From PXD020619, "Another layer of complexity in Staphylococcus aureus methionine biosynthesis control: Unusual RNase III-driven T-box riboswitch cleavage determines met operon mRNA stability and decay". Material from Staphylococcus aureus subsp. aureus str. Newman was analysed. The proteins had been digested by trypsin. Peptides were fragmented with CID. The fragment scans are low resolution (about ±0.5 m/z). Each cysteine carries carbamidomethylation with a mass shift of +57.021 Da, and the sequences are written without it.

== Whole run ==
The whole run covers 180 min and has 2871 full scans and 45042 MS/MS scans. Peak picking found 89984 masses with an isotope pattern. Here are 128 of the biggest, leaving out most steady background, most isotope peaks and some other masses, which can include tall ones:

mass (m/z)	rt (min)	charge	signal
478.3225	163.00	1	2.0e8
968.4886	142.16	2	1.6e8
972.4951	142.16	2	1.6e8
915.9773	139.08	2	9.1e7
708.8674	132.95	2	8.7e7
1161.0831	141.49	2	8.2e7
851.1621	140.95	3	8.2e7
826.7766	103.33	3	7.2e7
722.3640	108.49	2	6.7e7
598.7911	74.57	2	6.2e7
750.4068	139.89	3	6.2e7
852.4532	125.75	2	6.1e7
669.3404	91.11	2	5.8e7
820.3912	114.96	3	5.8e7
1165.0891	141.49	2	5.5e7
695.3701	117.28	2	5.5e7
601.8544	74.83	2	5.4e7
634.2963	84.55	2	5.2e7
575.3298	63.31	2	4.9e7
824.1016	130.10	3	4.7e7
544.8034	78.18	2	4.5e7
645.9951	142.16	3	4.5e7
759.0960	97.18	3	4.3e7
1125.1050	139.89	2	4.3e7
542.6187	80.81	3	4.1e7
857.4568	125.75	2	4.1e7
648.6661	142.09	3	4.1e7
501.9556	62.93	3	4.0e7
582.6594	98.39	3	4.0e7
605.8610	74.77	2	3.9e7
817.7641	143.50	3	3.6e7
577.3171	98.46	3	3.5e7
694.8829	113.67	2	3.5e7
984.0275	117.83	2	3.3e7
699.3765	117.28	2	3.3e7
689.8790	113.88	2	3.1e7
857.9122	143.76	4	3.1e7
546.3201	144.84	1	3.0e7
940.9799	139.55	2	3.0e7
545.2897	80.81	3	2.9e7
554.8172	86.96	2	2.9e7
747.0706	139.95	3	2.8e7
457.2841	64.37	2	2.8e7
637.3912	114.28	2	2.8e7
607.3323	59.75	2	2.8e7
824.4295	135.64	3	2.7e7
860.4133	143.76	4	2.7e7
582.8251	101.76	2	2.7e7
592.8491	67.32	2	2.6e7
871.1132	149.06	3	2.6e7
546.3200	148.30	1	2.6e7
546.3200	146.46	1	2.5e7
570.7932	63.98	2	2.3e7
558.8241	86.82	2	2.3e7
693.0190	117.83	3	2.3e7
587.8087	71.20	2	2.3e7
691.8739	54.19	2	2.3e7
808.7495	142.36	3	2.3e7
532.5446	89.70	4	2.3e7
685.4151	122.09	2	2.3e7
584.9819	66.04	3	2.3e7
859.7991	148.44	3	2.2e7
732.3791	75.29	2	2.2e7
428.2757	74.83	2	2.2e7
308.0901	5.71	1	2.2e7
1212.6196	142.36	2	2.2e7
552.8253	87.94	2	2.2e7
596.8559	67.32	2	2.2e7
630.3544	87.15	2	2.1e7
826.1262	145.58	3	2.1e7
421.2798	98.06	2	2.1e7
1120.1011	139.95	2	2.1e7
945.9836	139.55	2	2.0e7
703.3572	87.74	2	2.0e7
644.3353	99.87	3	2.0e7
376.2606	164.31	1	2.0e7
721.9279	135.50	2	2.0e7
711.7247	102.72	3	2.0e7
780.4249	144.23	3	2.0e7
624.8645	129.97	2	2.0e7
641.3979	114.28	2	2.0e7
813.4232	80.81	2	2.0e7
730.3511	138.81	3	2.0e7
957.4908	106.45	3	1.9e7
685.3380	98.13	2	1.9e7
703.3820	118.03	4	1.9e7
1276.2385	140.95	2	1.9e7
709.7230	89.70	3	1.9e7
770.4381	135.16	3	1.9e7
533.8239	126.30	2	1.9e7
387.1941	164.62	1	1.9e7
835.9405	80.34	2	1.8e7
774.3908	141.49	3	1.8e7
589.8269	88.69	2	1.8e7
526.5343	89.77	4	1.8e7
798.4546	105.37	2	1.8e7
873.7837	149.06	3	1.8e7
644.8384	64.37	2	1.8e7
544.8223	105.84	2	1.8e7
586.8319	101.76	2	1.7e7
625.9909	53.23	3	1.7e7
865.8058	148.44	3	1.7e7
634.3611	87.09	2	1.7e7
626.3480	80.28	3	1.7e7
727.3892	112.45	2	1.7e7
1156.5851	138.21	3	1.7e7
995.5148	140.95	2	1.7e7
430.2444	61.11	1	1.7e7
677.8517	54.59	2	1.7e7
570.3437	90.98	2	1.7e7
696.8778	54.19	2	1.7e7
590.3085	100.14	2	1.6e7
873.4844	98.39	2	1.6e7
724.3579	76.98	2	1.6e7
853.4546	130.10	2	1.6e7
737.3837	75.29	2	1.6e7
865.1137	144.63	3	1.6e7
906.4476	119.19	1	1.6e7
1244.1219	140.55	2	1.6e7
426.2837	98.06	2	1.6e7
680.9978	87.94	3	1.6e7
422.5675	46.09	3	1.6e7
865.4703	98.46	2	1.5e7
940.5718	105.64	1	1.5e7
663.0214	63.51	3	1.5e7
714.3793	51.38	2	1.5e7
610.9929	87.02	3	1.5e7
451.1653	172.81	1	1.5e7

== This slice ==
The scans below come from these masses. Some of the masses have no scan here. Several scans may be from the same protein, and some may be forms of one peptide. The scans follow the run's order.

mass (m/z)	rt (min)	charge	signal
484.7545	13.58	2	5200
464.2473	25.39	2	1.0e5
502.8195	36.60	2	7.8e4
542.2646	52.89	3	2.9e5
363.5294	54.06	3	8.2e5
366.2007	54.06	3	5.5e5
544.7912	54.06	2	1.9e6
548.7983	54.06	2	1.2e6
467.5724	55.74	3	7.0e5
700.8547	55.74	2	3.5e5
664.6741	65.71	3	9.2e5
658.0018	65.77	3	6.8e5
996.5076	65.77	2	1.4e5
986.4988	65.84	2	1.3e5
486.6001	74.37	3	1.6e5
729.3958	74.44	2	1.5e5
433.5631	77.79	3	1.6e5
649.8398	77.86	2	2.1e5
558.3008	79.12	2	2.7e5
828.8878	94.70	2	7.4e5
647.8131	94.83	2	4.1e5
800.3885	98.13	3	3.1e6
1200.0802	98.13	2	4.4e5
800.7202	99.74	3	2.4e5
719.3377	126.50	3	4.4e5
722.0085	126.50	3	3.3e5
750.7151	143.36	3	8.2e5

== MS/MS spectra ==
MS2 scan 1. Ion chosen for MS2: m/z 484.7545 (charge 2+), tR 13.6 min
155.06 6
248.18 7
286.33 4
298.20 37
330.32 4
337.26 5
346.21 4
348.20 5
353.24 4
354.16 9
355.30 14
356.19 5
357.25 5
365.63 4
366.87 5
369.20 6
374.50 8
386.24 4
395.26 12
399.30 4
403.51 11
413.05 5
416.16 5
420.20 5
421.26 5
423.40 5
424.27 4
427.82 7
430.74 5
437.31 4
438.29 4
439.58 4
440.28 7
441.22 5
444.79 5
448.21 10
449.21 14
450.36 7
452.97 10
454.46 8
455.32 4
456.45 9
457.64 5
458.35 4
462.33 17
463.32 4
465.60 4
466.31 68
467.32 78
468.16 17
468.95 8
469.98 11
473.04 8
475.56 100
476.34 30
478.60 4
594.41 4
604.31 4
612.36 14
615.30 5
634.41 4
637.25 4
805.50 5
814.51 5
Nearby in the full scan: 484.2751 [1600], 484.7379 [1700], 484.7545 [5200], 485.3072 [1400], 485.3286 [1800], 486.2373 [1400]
Interpreted peaks: 155.06 y1, 354.16 y3, 612.36 y5, 805.50 y7, 403.51 y7++, 357.25 b3, 615.30 b5, 814.51 b7, 337.26 y3-NH3, 475.56 parent-H2O++
Rank 1: YGK(+8.01)EEAQK(+8.01)
Probability correct: 95%
Source protein: Glucose-6-phosphate isomerase (pgi, A6QFH3)

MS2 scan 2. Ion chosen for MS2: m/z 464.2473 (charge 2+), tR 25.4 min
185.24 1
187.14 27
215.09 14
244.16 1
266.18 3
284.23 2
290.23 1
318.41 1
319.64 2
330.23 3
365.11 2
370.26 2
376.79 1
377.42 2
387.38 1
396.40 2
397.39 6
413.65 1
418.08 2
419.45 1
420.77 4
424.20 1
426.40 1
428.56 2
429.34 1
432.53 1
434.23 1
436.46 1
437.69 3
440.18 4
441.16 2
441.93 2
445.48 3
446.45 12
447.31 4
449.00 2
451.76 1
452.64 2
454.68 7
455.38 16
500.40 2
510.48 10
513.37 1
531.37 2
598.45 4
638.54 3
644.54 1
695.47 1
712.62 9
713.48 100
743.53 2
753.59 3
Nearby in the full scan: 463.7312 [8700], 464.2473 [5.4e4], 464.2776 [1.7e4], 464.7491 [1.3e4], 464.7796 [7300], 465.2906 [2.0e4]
Interpreted peaks: 370.26 y3, 598.45 y5, 713.48 y6, 215.09 b2, 330.23 b3, 187.14 a2, 455.38 parent-H2O++
Rank 1: TIDEVNTK(+8.01)
Probability correct: 95%
Source protein: Glucose-6-phosphate isomerase (pgi, A6QFH3)

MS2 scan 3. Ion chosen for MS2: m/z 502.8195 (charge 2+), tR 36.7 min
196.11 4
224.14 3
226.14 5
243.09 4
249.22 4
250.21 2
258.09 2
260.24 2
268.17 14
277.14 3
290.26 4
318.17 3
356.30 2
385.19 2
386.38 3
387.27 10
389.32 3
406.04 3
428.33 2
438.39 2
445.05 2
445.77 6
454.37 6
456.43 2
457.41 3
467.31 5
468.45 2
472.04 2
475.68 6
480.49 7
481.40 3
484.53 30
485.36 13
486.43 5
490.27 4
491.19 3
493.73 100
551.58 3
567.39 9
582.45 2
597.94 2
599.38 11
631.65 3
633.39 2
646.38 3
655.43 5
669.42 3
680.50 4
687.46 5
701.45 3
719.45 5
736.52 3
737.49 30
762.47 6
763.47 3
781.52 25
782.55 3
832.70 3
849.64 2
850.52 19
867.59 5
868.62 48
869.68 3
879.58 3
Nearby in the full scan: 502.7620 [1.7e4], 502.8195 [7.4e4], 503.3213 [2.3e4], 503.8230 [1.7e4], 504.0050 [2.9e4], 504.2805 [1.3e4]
Interpreted peaks: 268.17 y2, 454.37 y4, 567.39 y5, 680.50 y6, 781.52 y7, 868.62 y8, 224.14 b2, 438.39 b4, 737.49 b7, 850.52 b8, 719.45 b7-H2O, 196.11 a2, 493.73 parent-H2O++, 782.55 y7 13C, 869.68 y8 13C
Rank 1: K(+8.01)STIIGEIK(+8.01)
Probability correct: 99%
Source protein: Proline dipeptidase (NWMN_1434, A0A0H3KCW8)

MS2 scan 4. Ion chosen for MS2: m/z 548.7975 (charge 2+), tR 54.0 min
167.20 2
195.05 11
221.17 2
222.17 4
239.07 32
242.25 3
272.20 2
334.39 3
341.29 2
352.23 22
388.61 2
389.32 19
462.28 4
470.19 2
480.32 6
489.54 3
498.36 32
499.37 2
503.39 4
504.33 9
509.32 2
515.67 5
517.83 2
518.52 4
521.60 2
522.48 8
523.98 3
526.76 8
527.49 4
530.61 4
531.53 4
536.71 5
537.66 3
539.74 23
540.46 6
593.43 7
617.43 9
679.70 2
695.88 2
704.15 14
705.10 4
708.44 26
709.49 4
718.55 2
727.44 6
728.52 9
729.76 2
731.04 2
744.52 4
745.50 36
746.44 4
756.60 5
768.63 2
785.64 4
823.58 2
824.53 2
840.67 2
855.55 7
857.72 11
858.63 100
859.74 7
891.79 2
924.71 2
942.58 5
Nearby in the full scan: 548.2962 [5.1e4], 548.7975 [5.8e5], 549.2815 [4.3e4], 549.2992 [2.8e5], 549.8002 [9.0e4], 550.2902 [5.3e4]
Interpreted peaks: 242.25 y2, 389.32 y3, 504.33 y4, 617.43 y5, 745.50 y6, 858.63 y7, 498.36 y8++, 239.07 b2, 352.23 b3, 480.32 b4, 593.43 b5, 708.44 b6, 855.55 b7, 942.58 b8, 727.44 y6-H2O, 728.52 y6-NH3, 221.17 b2-H2O, 334.39 b3-H2O, 462.28 b4-H2O, 539.74 parent-H2O++, 709.49 b6 13C, 746.44 y6 13C, 859.74 y7 13C
Rank 1: THIQLDFSK(+8.01)
Probability correct: 99%
Source protein: Glucose-6-phosphate isomerase (pgi, A6QFH3)

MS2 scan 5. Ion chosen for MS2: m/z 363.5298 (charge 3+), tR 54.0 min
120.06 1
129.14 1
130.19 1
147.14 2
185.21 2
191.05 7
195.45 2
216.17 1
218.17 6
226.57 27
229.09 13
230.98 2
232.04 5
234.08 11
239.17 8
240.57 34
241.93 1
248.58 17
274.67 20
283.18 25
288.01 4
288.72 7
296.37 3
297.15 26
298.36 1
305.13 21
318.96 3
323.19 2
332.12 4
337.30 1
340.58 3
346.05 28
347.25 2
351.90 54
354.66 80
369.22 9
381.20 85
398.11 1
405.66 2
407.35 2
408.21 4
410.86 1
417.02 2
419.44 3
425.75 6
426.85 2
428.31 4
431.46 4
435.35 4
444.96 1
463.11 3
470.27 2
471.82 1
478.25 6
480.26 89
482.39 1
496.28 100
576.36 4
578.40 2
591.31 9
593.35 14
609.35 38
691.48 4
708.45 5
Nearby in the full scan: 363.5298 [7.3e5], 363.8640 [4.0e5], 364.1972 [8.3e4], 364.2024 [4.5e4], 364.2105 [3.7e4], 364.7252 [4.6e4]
Compared with scan 4, the neutral mass is about 8.01 Da lighter. The peaks in common include scan 4's b2, b4, b5 and b6. Moved by the same mass: that scan's y2 to 234.08, y3 to 381.20, y4 to 496.28, y5 to 609.35.
Interpreted peaks: 234.08 y2, 381.20 y3, 496.28 y4, 248.58 y4++, 609.35 y5, 305.13 y5++, 369.22 y6++, 425.75 y7++, 239.17 b2, 480.26 b4, 240.57 b4++, 593.35 b5, 297.15 b5++, 708.45 b6, 354.66 b6++, 428.31 b7++, 478.25 y4-H2O, 591.31 y5-H2O, 576.36 b5-NH3
Rank 1: THIQLDFSK
Probability correct: 99%
Source protein: Glucose-6-phosphate isomerase (pgi, A6QFH3)

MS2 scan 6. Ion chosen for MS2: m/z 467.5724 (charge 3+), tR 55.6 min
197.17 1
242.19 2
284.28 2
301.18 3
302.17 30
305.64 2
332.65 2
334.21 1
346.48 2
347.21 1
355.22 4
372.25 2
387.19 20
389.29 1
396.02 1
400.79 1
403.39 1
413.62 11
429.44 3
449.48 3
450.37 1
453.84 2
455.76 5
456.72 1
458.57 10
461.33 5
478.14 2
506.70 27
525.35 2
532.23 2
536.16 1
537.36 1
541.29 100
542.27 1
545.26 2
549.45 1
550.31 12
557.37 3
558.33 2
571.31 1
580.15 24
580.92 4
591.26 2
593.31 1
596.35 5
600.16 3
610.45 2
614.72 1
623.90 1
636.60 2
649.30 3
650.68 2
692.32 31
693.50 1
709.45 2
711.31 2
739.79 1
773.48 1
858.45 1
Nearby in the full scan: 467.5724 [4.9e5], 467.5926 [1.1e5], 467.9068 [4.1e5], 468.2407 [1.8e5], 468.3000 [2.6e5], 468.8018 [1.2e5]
Interpreted peaks: 302.17 y2, 305.64 y5++, 413.62 y7++, 478.14 y8++, 506.70 y9++, 580.15 y10++, 550.31 b10++, 284.28 y2-H2O, 372.25 b3-NH3, 557.37 b5-H2O, 541.29 b10-H2O++, 387.19 b7-H2O++ or y10+++
Rank 1: QLFGESEGK(+8.01)DFK(+8.01)
Probability correct: 99%
Source protein: Glucose-6-phosphate isomerase (pgi, A6QFH3)

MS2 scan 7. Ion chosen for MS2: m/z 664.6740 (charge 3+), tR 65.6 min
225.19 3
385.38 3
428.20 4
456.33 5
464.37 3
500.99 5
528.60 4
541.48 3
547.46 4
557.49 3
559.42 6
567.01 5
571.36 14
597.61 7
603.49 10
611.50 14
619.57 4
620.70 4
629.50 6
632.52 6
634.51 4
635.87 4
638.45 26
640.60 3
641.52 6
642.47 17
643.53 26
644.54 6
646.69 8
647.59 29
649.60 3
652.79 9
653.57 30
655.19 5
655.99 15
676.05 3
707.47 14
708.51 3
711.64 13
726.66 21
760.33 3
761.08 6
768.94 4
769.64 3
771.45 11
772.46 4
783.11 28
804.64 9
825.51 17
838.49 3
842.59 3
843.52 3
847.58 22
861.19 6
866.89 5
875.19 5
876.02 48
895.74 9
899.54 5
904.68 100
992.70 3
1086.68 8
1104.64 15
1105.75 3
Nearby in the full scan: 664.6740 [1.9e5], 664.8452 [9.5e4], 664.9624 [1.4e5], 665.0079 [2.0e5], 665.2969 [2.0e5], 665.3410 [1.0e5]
Interpreted peaks: 385.38 y3, 456.33 y4, 571.36 y5, 642.47 y6, 771.45 y7, 842.59 y8, 899.54 y9, 500.99 y10++, 643.53 y13++, 726.66 y14++, 783.11 y15++, 847.58 y16++, 428.20 b4, 541.48 b5, 707.47 b6, 992.70 b9, 547.46 b10++, 611.50 b12++, 676.05 b13++, 711.64 b14++, 768.94 b15++, 861.19 b17++, 825.51 y8-NH3, 804.64 b16++ or b7, 895.74 b18-H2O++ or y17-H2O++, 904.68 y17++ or b18++, 708.51 b6 13C, 772.46 y7 13C
Rank 1: AINEIR(+10.01)PGMTGAEADAISR(+10.01)
Probability correct: 99%
Source protein: Proline dipeptidase (NWMN_1434, A0A0H3KCW8)

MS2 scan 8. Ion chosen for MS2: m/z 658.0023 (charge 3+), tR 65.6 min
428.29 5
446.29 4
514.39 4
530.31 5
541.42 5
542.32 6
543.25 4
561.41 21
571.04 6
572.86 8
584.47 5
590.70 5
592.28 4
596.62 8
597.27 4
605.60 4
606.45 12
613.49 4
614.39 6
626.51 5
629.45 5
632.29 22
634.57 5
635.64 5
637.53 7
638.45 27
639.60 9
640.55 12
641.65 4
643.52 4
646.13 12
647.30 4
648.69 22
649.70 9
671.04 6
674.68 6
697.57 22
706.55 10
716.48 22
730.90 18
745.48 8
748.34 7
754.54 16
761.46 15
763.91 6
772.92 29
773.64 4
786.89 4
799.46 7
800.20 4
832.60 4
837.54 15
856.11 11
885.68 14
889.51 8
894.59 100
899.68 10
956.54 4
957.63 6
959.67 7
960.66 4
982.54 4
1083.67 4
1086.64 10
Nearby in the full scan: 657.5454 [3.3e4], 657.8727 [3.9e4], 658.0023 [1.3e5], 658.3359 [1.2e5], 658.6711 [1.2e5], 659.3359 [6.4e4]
Against scan 7, this peptide measures about 20.02 Da lighter. Recurring here: scan 7's b5. Shifted by that mass, divided by the ion's charge: scan 7's y14++ to 716.48, y15++ to 772.92, y16++ to 837.54.
Interpreted peaks: 446.29 y4, 561.41 y5, 632.29 y6, 761.46 y7, 832.60 y8, 889.51 y9, 638.45 y13++, 716.48 y14++, 772.92 y15++, 837.54 y16++, 894.59 y17++, 541.42 b5, 982.54 b9, 1083.67 b10, 542.32 b10++, 571.04 b11++, 606.45 b12++, 671.04 b13++, 706.55 b14++, 799.46 b16++, 856.11 b17++, 899.68 b18++, 614.39 y6-H2O, 885.68 y17-H2O++, 697.57 b14-H2O++ or b6
Rank 1: AINEIRPGMTGAEADAISR
Probability correct: 99%
Source protein: Proline dipeptidase (NWMN_1434, A0A0H3KCW8)

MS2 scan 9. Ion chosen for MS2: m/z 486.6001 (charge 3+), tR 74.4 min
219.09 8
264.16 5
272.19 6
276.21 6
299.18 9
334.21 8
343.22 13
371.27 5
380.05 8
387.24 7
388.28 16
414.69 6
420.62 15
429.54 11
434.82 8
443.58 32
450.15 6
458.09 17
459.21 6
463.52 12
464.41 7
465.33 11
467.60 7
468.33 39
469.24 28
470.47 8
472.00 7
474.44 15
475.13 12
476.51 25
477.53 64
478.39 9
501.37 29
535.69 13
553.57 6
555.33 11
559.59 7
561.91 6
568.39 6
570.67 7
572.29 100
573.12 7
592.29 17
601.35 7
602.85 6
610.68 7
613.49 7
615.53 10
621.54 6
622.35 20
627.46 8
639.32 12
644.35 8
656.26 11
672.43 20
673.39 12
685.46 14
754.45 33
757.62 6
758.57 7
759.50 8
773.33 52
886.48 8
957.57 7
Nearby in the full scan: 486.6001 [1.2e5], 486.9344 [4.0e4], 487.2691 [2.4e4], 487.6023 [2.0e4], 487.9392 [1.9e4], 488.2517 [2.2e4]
Interpreted peaks: 388.28 y3, 501.37 y4, 572.29 y5, 685.46 y6, 465.33 y8++, 622.35 y11++, 458.09 b4, 644.35 b6, 773.33 b7, 387.24 b7++, 886.48 b8, 443.58 b8++, 957.57 b9, 535.69 b10++, 592.29 b11++, 656.26 b12++, 371.27 y3-NH3, 555.33 y5-NH3, 434.82 b8-H2O++, 343.22 b3 or y6++, 459.21 b4 13C, 573.12 y5 13C
Rank 1: DVKDADEIALIQK
Probability correct: 99%
Source protein: Proline dipeptidase (NWMN_1434, A0A0H3KCW8)

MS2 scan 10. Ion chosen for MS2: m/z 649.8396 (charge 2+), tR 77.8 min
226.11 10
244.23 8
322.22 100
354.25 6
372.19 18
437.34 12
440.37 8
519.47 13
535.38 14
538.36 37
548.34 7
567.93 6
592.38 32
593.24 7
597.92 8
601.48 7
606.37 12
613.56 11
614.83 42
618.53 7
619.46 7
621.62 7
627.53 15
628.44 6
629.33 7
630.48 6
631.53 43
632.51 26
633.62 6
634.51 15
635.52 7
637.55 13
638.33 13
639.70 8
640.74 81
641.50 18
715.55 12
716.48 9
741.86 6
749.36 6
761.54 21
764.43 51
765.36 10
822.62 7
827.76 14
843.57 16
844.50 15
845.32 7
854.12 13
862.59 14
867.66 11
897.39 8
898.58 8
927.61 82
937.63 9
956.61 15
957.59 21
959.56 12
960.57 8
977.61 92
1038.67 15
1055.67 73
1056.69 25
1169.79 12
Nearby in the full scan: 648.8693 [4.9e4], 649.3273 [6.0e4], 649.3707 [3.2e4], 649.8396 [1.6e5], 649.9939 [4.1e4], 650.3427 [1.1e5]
Interpreted peaks: 322.22 y2, 437.34 y3, 538.36 y4, 764.43 y6, 927.61 y7, 1055.67 y8, 592.38 y9++, 244.23 b2, 372.19 b3, 535.38 b4, 761.54 b6, 862.59 b7, 977.61 b8, 1038.67 y8-NH3, 354.25 b3-H2O, 959.56 b8-H2O, 640.74 parent-H2O++, 765.36 y6 13C, 1056.69 y8 13C
Rank 1: DKQYLITDFR
Probability correct: 99%
Source protein: Proline dipeptidase (NWMN_1434, A0A0H3KCW8)

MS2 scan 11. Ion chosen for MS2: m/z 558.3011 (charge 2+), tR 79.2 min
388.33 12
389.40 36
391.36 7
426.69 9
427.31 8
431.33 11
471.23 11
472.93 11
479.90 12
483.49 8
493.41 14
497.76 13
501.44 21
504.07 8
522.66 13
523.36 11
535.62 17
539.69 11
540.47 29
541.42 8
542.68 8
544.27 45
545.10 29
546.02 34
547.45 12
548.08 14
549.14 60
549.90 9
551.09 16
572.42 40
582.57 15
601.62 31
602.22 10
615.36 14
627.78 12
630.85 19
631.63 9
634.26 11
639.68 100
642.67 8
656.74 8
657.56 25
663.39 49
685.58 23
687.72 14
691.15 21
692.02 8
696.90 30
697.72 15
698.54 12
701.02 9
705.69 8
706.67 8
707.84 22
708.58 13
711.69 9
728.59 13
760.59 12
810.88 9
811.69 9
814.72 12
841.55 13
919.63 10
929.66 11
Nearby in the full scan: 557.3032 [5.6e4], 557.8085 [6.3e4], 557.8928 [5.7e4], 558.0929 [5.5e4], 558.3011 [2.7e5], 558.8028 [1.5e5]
Against scan 9, this peptide measures about 342.19 Da lighter. Shared peaks include scan 9's y3, y4, y5 and y6. Moved by the same mass: scan 9's b7 to 431.33 (b4 here), b8 to 544.27 (b5 here), b9 to 615.36 (b6 here).
Interpreted peaks: 388.33 y3, 501.44 y4, 572.42 y5, 685.58 y6, 814.72 y7, 929.66 y8, 431.33 b4, 544.27 b5, 615.36 b6, 841.55 b8, 483.49 y4-H2O, 549.14 parent-H2O++
Rank 1: DADEIALIQK
Probability correct: 99%
Source protein: Proline dipeptidase (NWMN_1434, A0A0H3KCW8)

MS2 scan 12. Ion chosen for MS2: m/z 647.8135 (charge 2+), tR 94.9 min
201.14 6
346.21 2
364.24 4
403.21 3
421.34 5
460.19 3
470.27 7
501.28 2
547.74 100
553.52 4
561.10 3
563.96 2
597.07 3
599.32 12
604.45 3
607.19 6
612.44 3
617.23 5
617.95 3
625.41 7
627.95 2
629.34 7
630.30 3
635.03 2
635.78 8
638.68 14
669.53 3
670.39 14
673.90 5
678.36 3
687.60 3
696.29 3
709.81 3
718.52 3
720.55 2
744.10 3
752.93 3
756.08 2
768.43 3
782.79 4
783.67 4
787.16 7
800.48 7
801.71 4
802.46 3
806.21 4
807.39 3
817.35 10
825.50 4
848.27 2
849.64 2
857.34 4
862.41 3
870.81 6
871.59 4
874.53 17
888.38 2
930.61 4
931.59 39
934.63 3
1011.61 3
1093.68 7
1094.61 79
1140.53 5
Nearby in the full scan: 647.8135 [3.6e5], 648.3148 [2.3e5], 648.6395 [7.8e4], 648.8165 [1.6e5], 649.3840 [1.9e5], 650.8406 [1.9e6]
Interpreted peaks: 470.27 y3, 599.32 y4, 670.39 y5, 817.35 y6, 874.53 y7, 931.59 y8, 1094.61 y9, 547.74 y9++, 201.14 b2, 364.24 b3, 421.34 b4, 625.41 b6, 696.29 b7, 825.50 b8, 1011.61 b9, 1140.53 b10, 800.48 y6-NH3, 346.21 b3-H2O, 403.21 b4-H2O, 460.19 b5-H2O, 678.36 b7-H2O, 638.68 parent-H2O++
Rank 1: SIYGGFAEWEK(+8.01)
Probability correct: 99%
Source protein: diphosphomevalonate decarboxylase (mvaD, A0A0H3K6I2)

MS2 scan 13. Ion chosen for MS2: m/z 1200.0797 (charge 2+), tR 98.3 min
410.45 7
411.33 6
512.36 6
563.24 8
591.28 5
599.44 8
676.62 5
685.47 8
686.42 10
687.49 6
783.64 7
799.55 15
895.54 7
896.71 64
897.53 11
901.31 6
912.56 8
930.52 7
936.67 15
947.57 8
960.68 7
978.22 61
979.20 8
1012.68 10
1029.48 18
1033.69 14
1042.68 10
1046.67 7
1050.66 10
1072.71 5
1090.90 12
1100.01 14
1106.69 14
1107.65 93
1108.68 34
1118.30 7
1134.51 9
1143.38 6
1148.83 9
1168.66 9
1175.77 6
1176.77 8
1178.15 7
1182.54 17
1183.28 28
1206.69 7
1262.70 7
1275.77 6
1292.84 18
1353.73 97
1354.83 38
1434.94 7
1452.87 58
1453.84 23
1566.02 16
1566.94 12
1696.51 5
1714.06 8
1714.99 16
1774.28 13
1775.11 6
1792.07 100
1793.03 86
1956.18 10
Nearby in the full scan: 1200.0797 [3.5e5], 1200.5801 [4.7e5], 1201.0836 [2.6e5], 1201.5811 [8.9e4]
Interpreted peaks: 411.33 y3, 512.36 y4, 599.44 y5, 686.42 y6, 799.55 y7, 936.67 y8, 1050.66 y9, 1107.65 y10, 1206.69 y11, 1353.73 y12, 1452.87 y13, 1566.02 y14, 783.64 y14++, 1792.07 y16, 896.71 y16++, 978.22 y17++, 1042.68 y18++, 1100.01 y19++, 1143.38 y20++, 947.57 b8, 1046.67 b9, 1292.84 b11, 1714.06 b15, 1434.94 y13-H2O, 1090.90 y19-H2O++, 591.28 b5-NH3, 930.52 b8-NH3, 1029.48 b9-NH3, 1175.77 b10-H2O, 1176.77 b10-NH3, 1275.77 b11-NH3, 1033.69 y9-NH3 or y18-H2O++, 1108.68 y10 13C, 1354.83 y12 13C, 1453.84 y13 13C, 1566.94 y14 13C, 1793.03 y16 13C
Rank 1: NSNEYPEIVFVGNHLSSTYTK
Probability correct: 99%
Source protein: Glucose-6-phosphate isomerase (pgi, A6QFH3)

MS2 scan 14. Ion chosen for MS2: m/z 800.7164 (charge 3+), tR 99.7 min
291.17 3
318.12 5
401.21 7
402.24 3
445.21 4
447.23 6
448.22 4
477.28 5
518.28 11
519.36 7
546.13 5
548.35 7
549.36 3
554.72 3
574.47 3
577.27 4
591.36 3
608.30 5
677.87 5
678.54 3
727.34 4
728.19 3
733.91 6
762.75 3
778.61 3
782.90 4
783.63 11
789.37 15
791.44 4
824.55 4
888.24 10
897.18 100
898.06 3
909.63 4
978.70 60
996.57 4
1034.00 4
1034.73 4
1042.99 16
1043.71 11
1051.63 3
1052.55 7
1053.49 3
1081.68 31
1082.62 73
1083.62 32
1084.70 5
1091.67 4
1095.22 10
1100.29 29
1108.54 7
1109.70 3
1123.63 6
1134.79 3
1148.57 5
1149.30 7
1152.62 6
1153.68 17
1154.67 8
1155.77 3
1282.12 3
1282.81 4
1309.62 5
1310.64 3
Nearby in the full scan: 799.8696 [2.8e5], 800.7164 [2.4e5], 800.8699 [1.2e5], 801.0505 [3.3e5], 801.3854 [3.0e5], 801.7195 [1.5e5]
Against scan 13, this peptide measures about 0.98 Da heavier. Shared peaks include scan 13's y14++, y16++, y17++, y18++ and y19++.
Interpreted peaks: 1051.63 y9, 1108.54 y10, 554.72 y10++, 677.87 y12++, 727.34 y13++, 783.63 y14++, 897.18 y16++, 978.70 y17++, 1042.99 y18++, 1100.29 y19++, 445.21 b4, 608.30 b5, 888.24 y16-H2O++, 1109.70 y10 13C
Rank 1: NSNEYPEIVFVGN(+0.98)HLSSTYTK
Probability correct: 75%
Source protein: Glucose-6-phosphate isomerase (pgi, A6QFH3), if the peptide is right

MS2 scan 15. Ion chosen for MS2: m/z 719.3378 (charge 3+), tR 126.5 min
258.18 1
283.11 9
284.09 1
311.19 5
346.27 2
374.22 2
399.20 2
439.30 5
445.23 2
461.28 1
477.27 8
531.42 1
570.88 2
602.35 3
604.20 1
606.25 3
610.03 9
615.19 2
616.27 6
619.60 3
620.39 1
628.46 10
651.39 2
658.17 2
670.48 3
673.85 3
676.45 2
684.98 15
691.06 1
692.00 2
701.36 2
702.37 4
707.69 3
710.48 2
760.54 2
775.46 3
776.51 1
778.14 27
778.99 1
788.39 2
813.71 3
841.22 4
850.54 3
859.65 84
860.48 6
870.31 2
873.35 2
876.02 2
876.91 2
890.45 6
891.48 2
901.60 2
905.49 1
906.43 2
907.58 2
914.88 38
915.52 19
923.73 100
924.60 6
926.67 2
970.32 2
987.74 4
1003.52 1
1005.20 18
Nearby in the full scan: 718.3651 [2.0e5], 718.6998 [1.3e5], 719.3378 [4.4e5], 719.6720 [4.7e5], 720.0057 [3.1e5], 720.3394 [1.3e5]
Interpreted peaks: 775.46 y7, 890.45 y8, 1003.52 y9, 570.88 y10++, 628.46 y11++, 684.98 y12++, 778.14 y13++, 859.65 y14++, 923.73 y15++, 1005.20 y16++, 311.19 b2, 439.30 b3, 602.35 b4, 788.39 b5, 901.60 b6, 610.03 y15-H2O+++, 283.11 a2, 776.51 y7 13C, 891.48 y8 13C
Rank 1: FYQYWLDHIDEDLAEAK
Probability correct: 99%
Source protein: diphosphomevalonate decarboxylase (mvaD, A0A0H3K6I2)

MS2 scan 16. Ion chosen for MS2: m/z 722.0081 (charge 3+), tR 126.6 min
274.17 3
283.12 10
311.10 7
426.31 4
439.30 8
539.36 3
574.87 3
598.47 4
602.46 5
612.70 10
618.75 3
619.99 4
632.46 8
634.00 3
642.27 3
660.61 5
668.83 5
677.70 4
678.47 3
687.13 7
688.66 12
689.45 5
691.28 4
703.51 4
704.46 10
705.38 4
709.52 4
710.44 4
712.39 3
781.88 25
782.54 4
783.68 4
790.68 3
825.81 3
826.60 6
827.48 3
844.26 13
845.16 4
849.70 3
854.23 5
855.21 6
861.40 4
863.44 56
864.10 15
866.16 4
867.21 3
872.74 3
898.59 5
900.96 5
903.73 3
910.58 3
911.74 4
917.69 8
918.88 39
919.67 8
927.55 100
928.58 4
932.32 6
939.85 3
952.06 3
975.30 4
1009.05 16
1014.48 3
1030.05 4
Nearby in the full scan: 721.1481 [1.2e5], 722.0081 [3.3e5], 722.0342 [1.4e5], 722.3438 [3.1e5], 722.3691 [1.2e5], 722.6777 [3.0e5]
Against scan 15, this peptide measures about 8.01 Da heavier. Recurring here: scan 15's b2 and b3. Shifted by that mass, divided by the ion's charge: that scan's y8 to 898.59, y10++ to 574.87, y11++ to 632.46, y12++ to 688.66, y13++ to 781.88.
Interpreted peaks: 426.31 y4, 539.36 y5, 898.59 y8, 574.87 y10++, 632.46 y11++, 688.66 y12++, 781.88 y13++, 863.44 y14++, 927.55 y15++, 1009.05 y16++, 311.10 b2, 439.30 b3, 612.70 y15-H2O+++, 283.12 a2, 918.88 y15-H2O++ or y15-NH3++
Rank 1: FYQYWLDHIDEDLAEAK(+8.01)
Probability correct: 99%
Source protein: diphosphomevalonate decarboxylase (mvaD, A0A0H3K6I2)

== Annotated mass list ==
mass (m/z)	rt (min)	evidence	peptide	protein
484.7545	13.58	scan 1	YGK(+8.01)EEAQK(+8.01)	pgi
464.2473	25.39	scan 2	TIDEVNTK(+8.01)	pgi
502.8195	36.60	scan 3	K(+8.01)STIIGEIK(+8.01)	Proline dipeptidase (A0A0H3KCW8)
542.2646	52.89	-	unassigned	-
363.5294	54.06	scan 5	THIQLDFSK	pgi
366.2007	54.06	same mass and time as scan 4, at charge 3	THIQLDFSK(+8.01)	pgi
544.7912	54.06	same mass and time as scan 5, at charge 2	THIQLDFSK	pgi
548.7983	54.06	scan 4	THIQLDFSK(+8.01)	pgi
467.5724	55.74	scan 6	QLFGESEGK(+8.01)DFK(+8.01)	pgi
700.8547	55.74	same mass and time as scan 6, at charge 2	QLFGESEGK(+8.01)DFK(+8.01)	pgi
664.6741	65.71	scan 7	AINEIR(+10.01)PGMTGAEADAISR(+10.01)	Proline dipeptidase (A0A0H3KCW8)
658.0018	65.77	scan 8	AINEIRPGMTGAEADAISR	Proline dipeptidase (A0A0H3KCW8)
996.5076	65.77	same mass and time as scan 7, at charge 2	AINEIR(+10.01)PGMTGAEADAISR(+10.01)	Proline dipeptidase (A0A0H3KCW8)
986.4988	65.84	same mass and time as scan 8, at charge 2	AINEIRPGMTGAEADAISR	Proline dipeptidase (A0A0H3KCW8)
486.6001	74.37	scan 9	DVKDADEIALIQK	Proline dipeptidase (A0A0H3KCW8)
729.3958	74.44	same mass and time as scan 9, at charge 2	DVKDADEIALIQK	Proline dipeptidase (A0A0H3KCW8)
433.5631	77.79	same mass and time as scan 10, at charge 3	DKQYLITDFR	Proline dipeptidase (A0A0H3KCW8)
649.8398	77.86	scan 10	DKQYLITDFR	Proline dipeptidase (A0A0H3KCW8)
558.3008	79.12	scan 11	DADEIALIQK	Proline dipeptidase (A0A0H3KCW8)
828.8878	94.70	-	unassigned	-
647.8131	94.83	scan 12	SIYGGFAEWEK(+8.01)	mvaD
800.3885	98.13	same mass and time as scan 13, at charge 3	NSNEYPEIVFVGNHLSSTYTK	pgi
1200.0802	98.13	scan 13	NSNEYPEIVFVGNHLSSTYTK	pgi
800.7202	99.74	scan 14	NSNEYPEIVFVGN(+0.98)HLSSTYTK (uncertain)	pgi, if the peptide is right
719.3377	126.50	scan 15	FYQYWLDHIDEDLAEAK	mvaD
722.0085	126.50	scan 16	FYQYWLDHIDEDLAEAK(+8.01)	mvaD
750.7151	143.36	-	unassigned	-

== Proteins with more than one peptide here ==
- Scans 1, 2, 4, 5, 6 and 13: 5 peptides of Glucose-6-phosphate isomerase (pgi, A6QFH3). These scans cover residues 2-10, 101-121, 161-168, 281-292 and 352-359 of its 443 residues. Scan 14 may belong here too.
- Scans 3, 7, 8, 9, 10 and 11: 5 peptides of Proline dipeptidase (NWMN_1434, A0A0H3KCW8). These scans cover residues 45-54, 72-80, 125-137 and 250-268 of its 353 residues.
- Scans 12, 15 and 16: 2 peptides of diphosphomevalonate decarboxylase (mvaD, A0A0H3K6I2). These scans cover residues 145-155 and 205-221 of its 327 residues.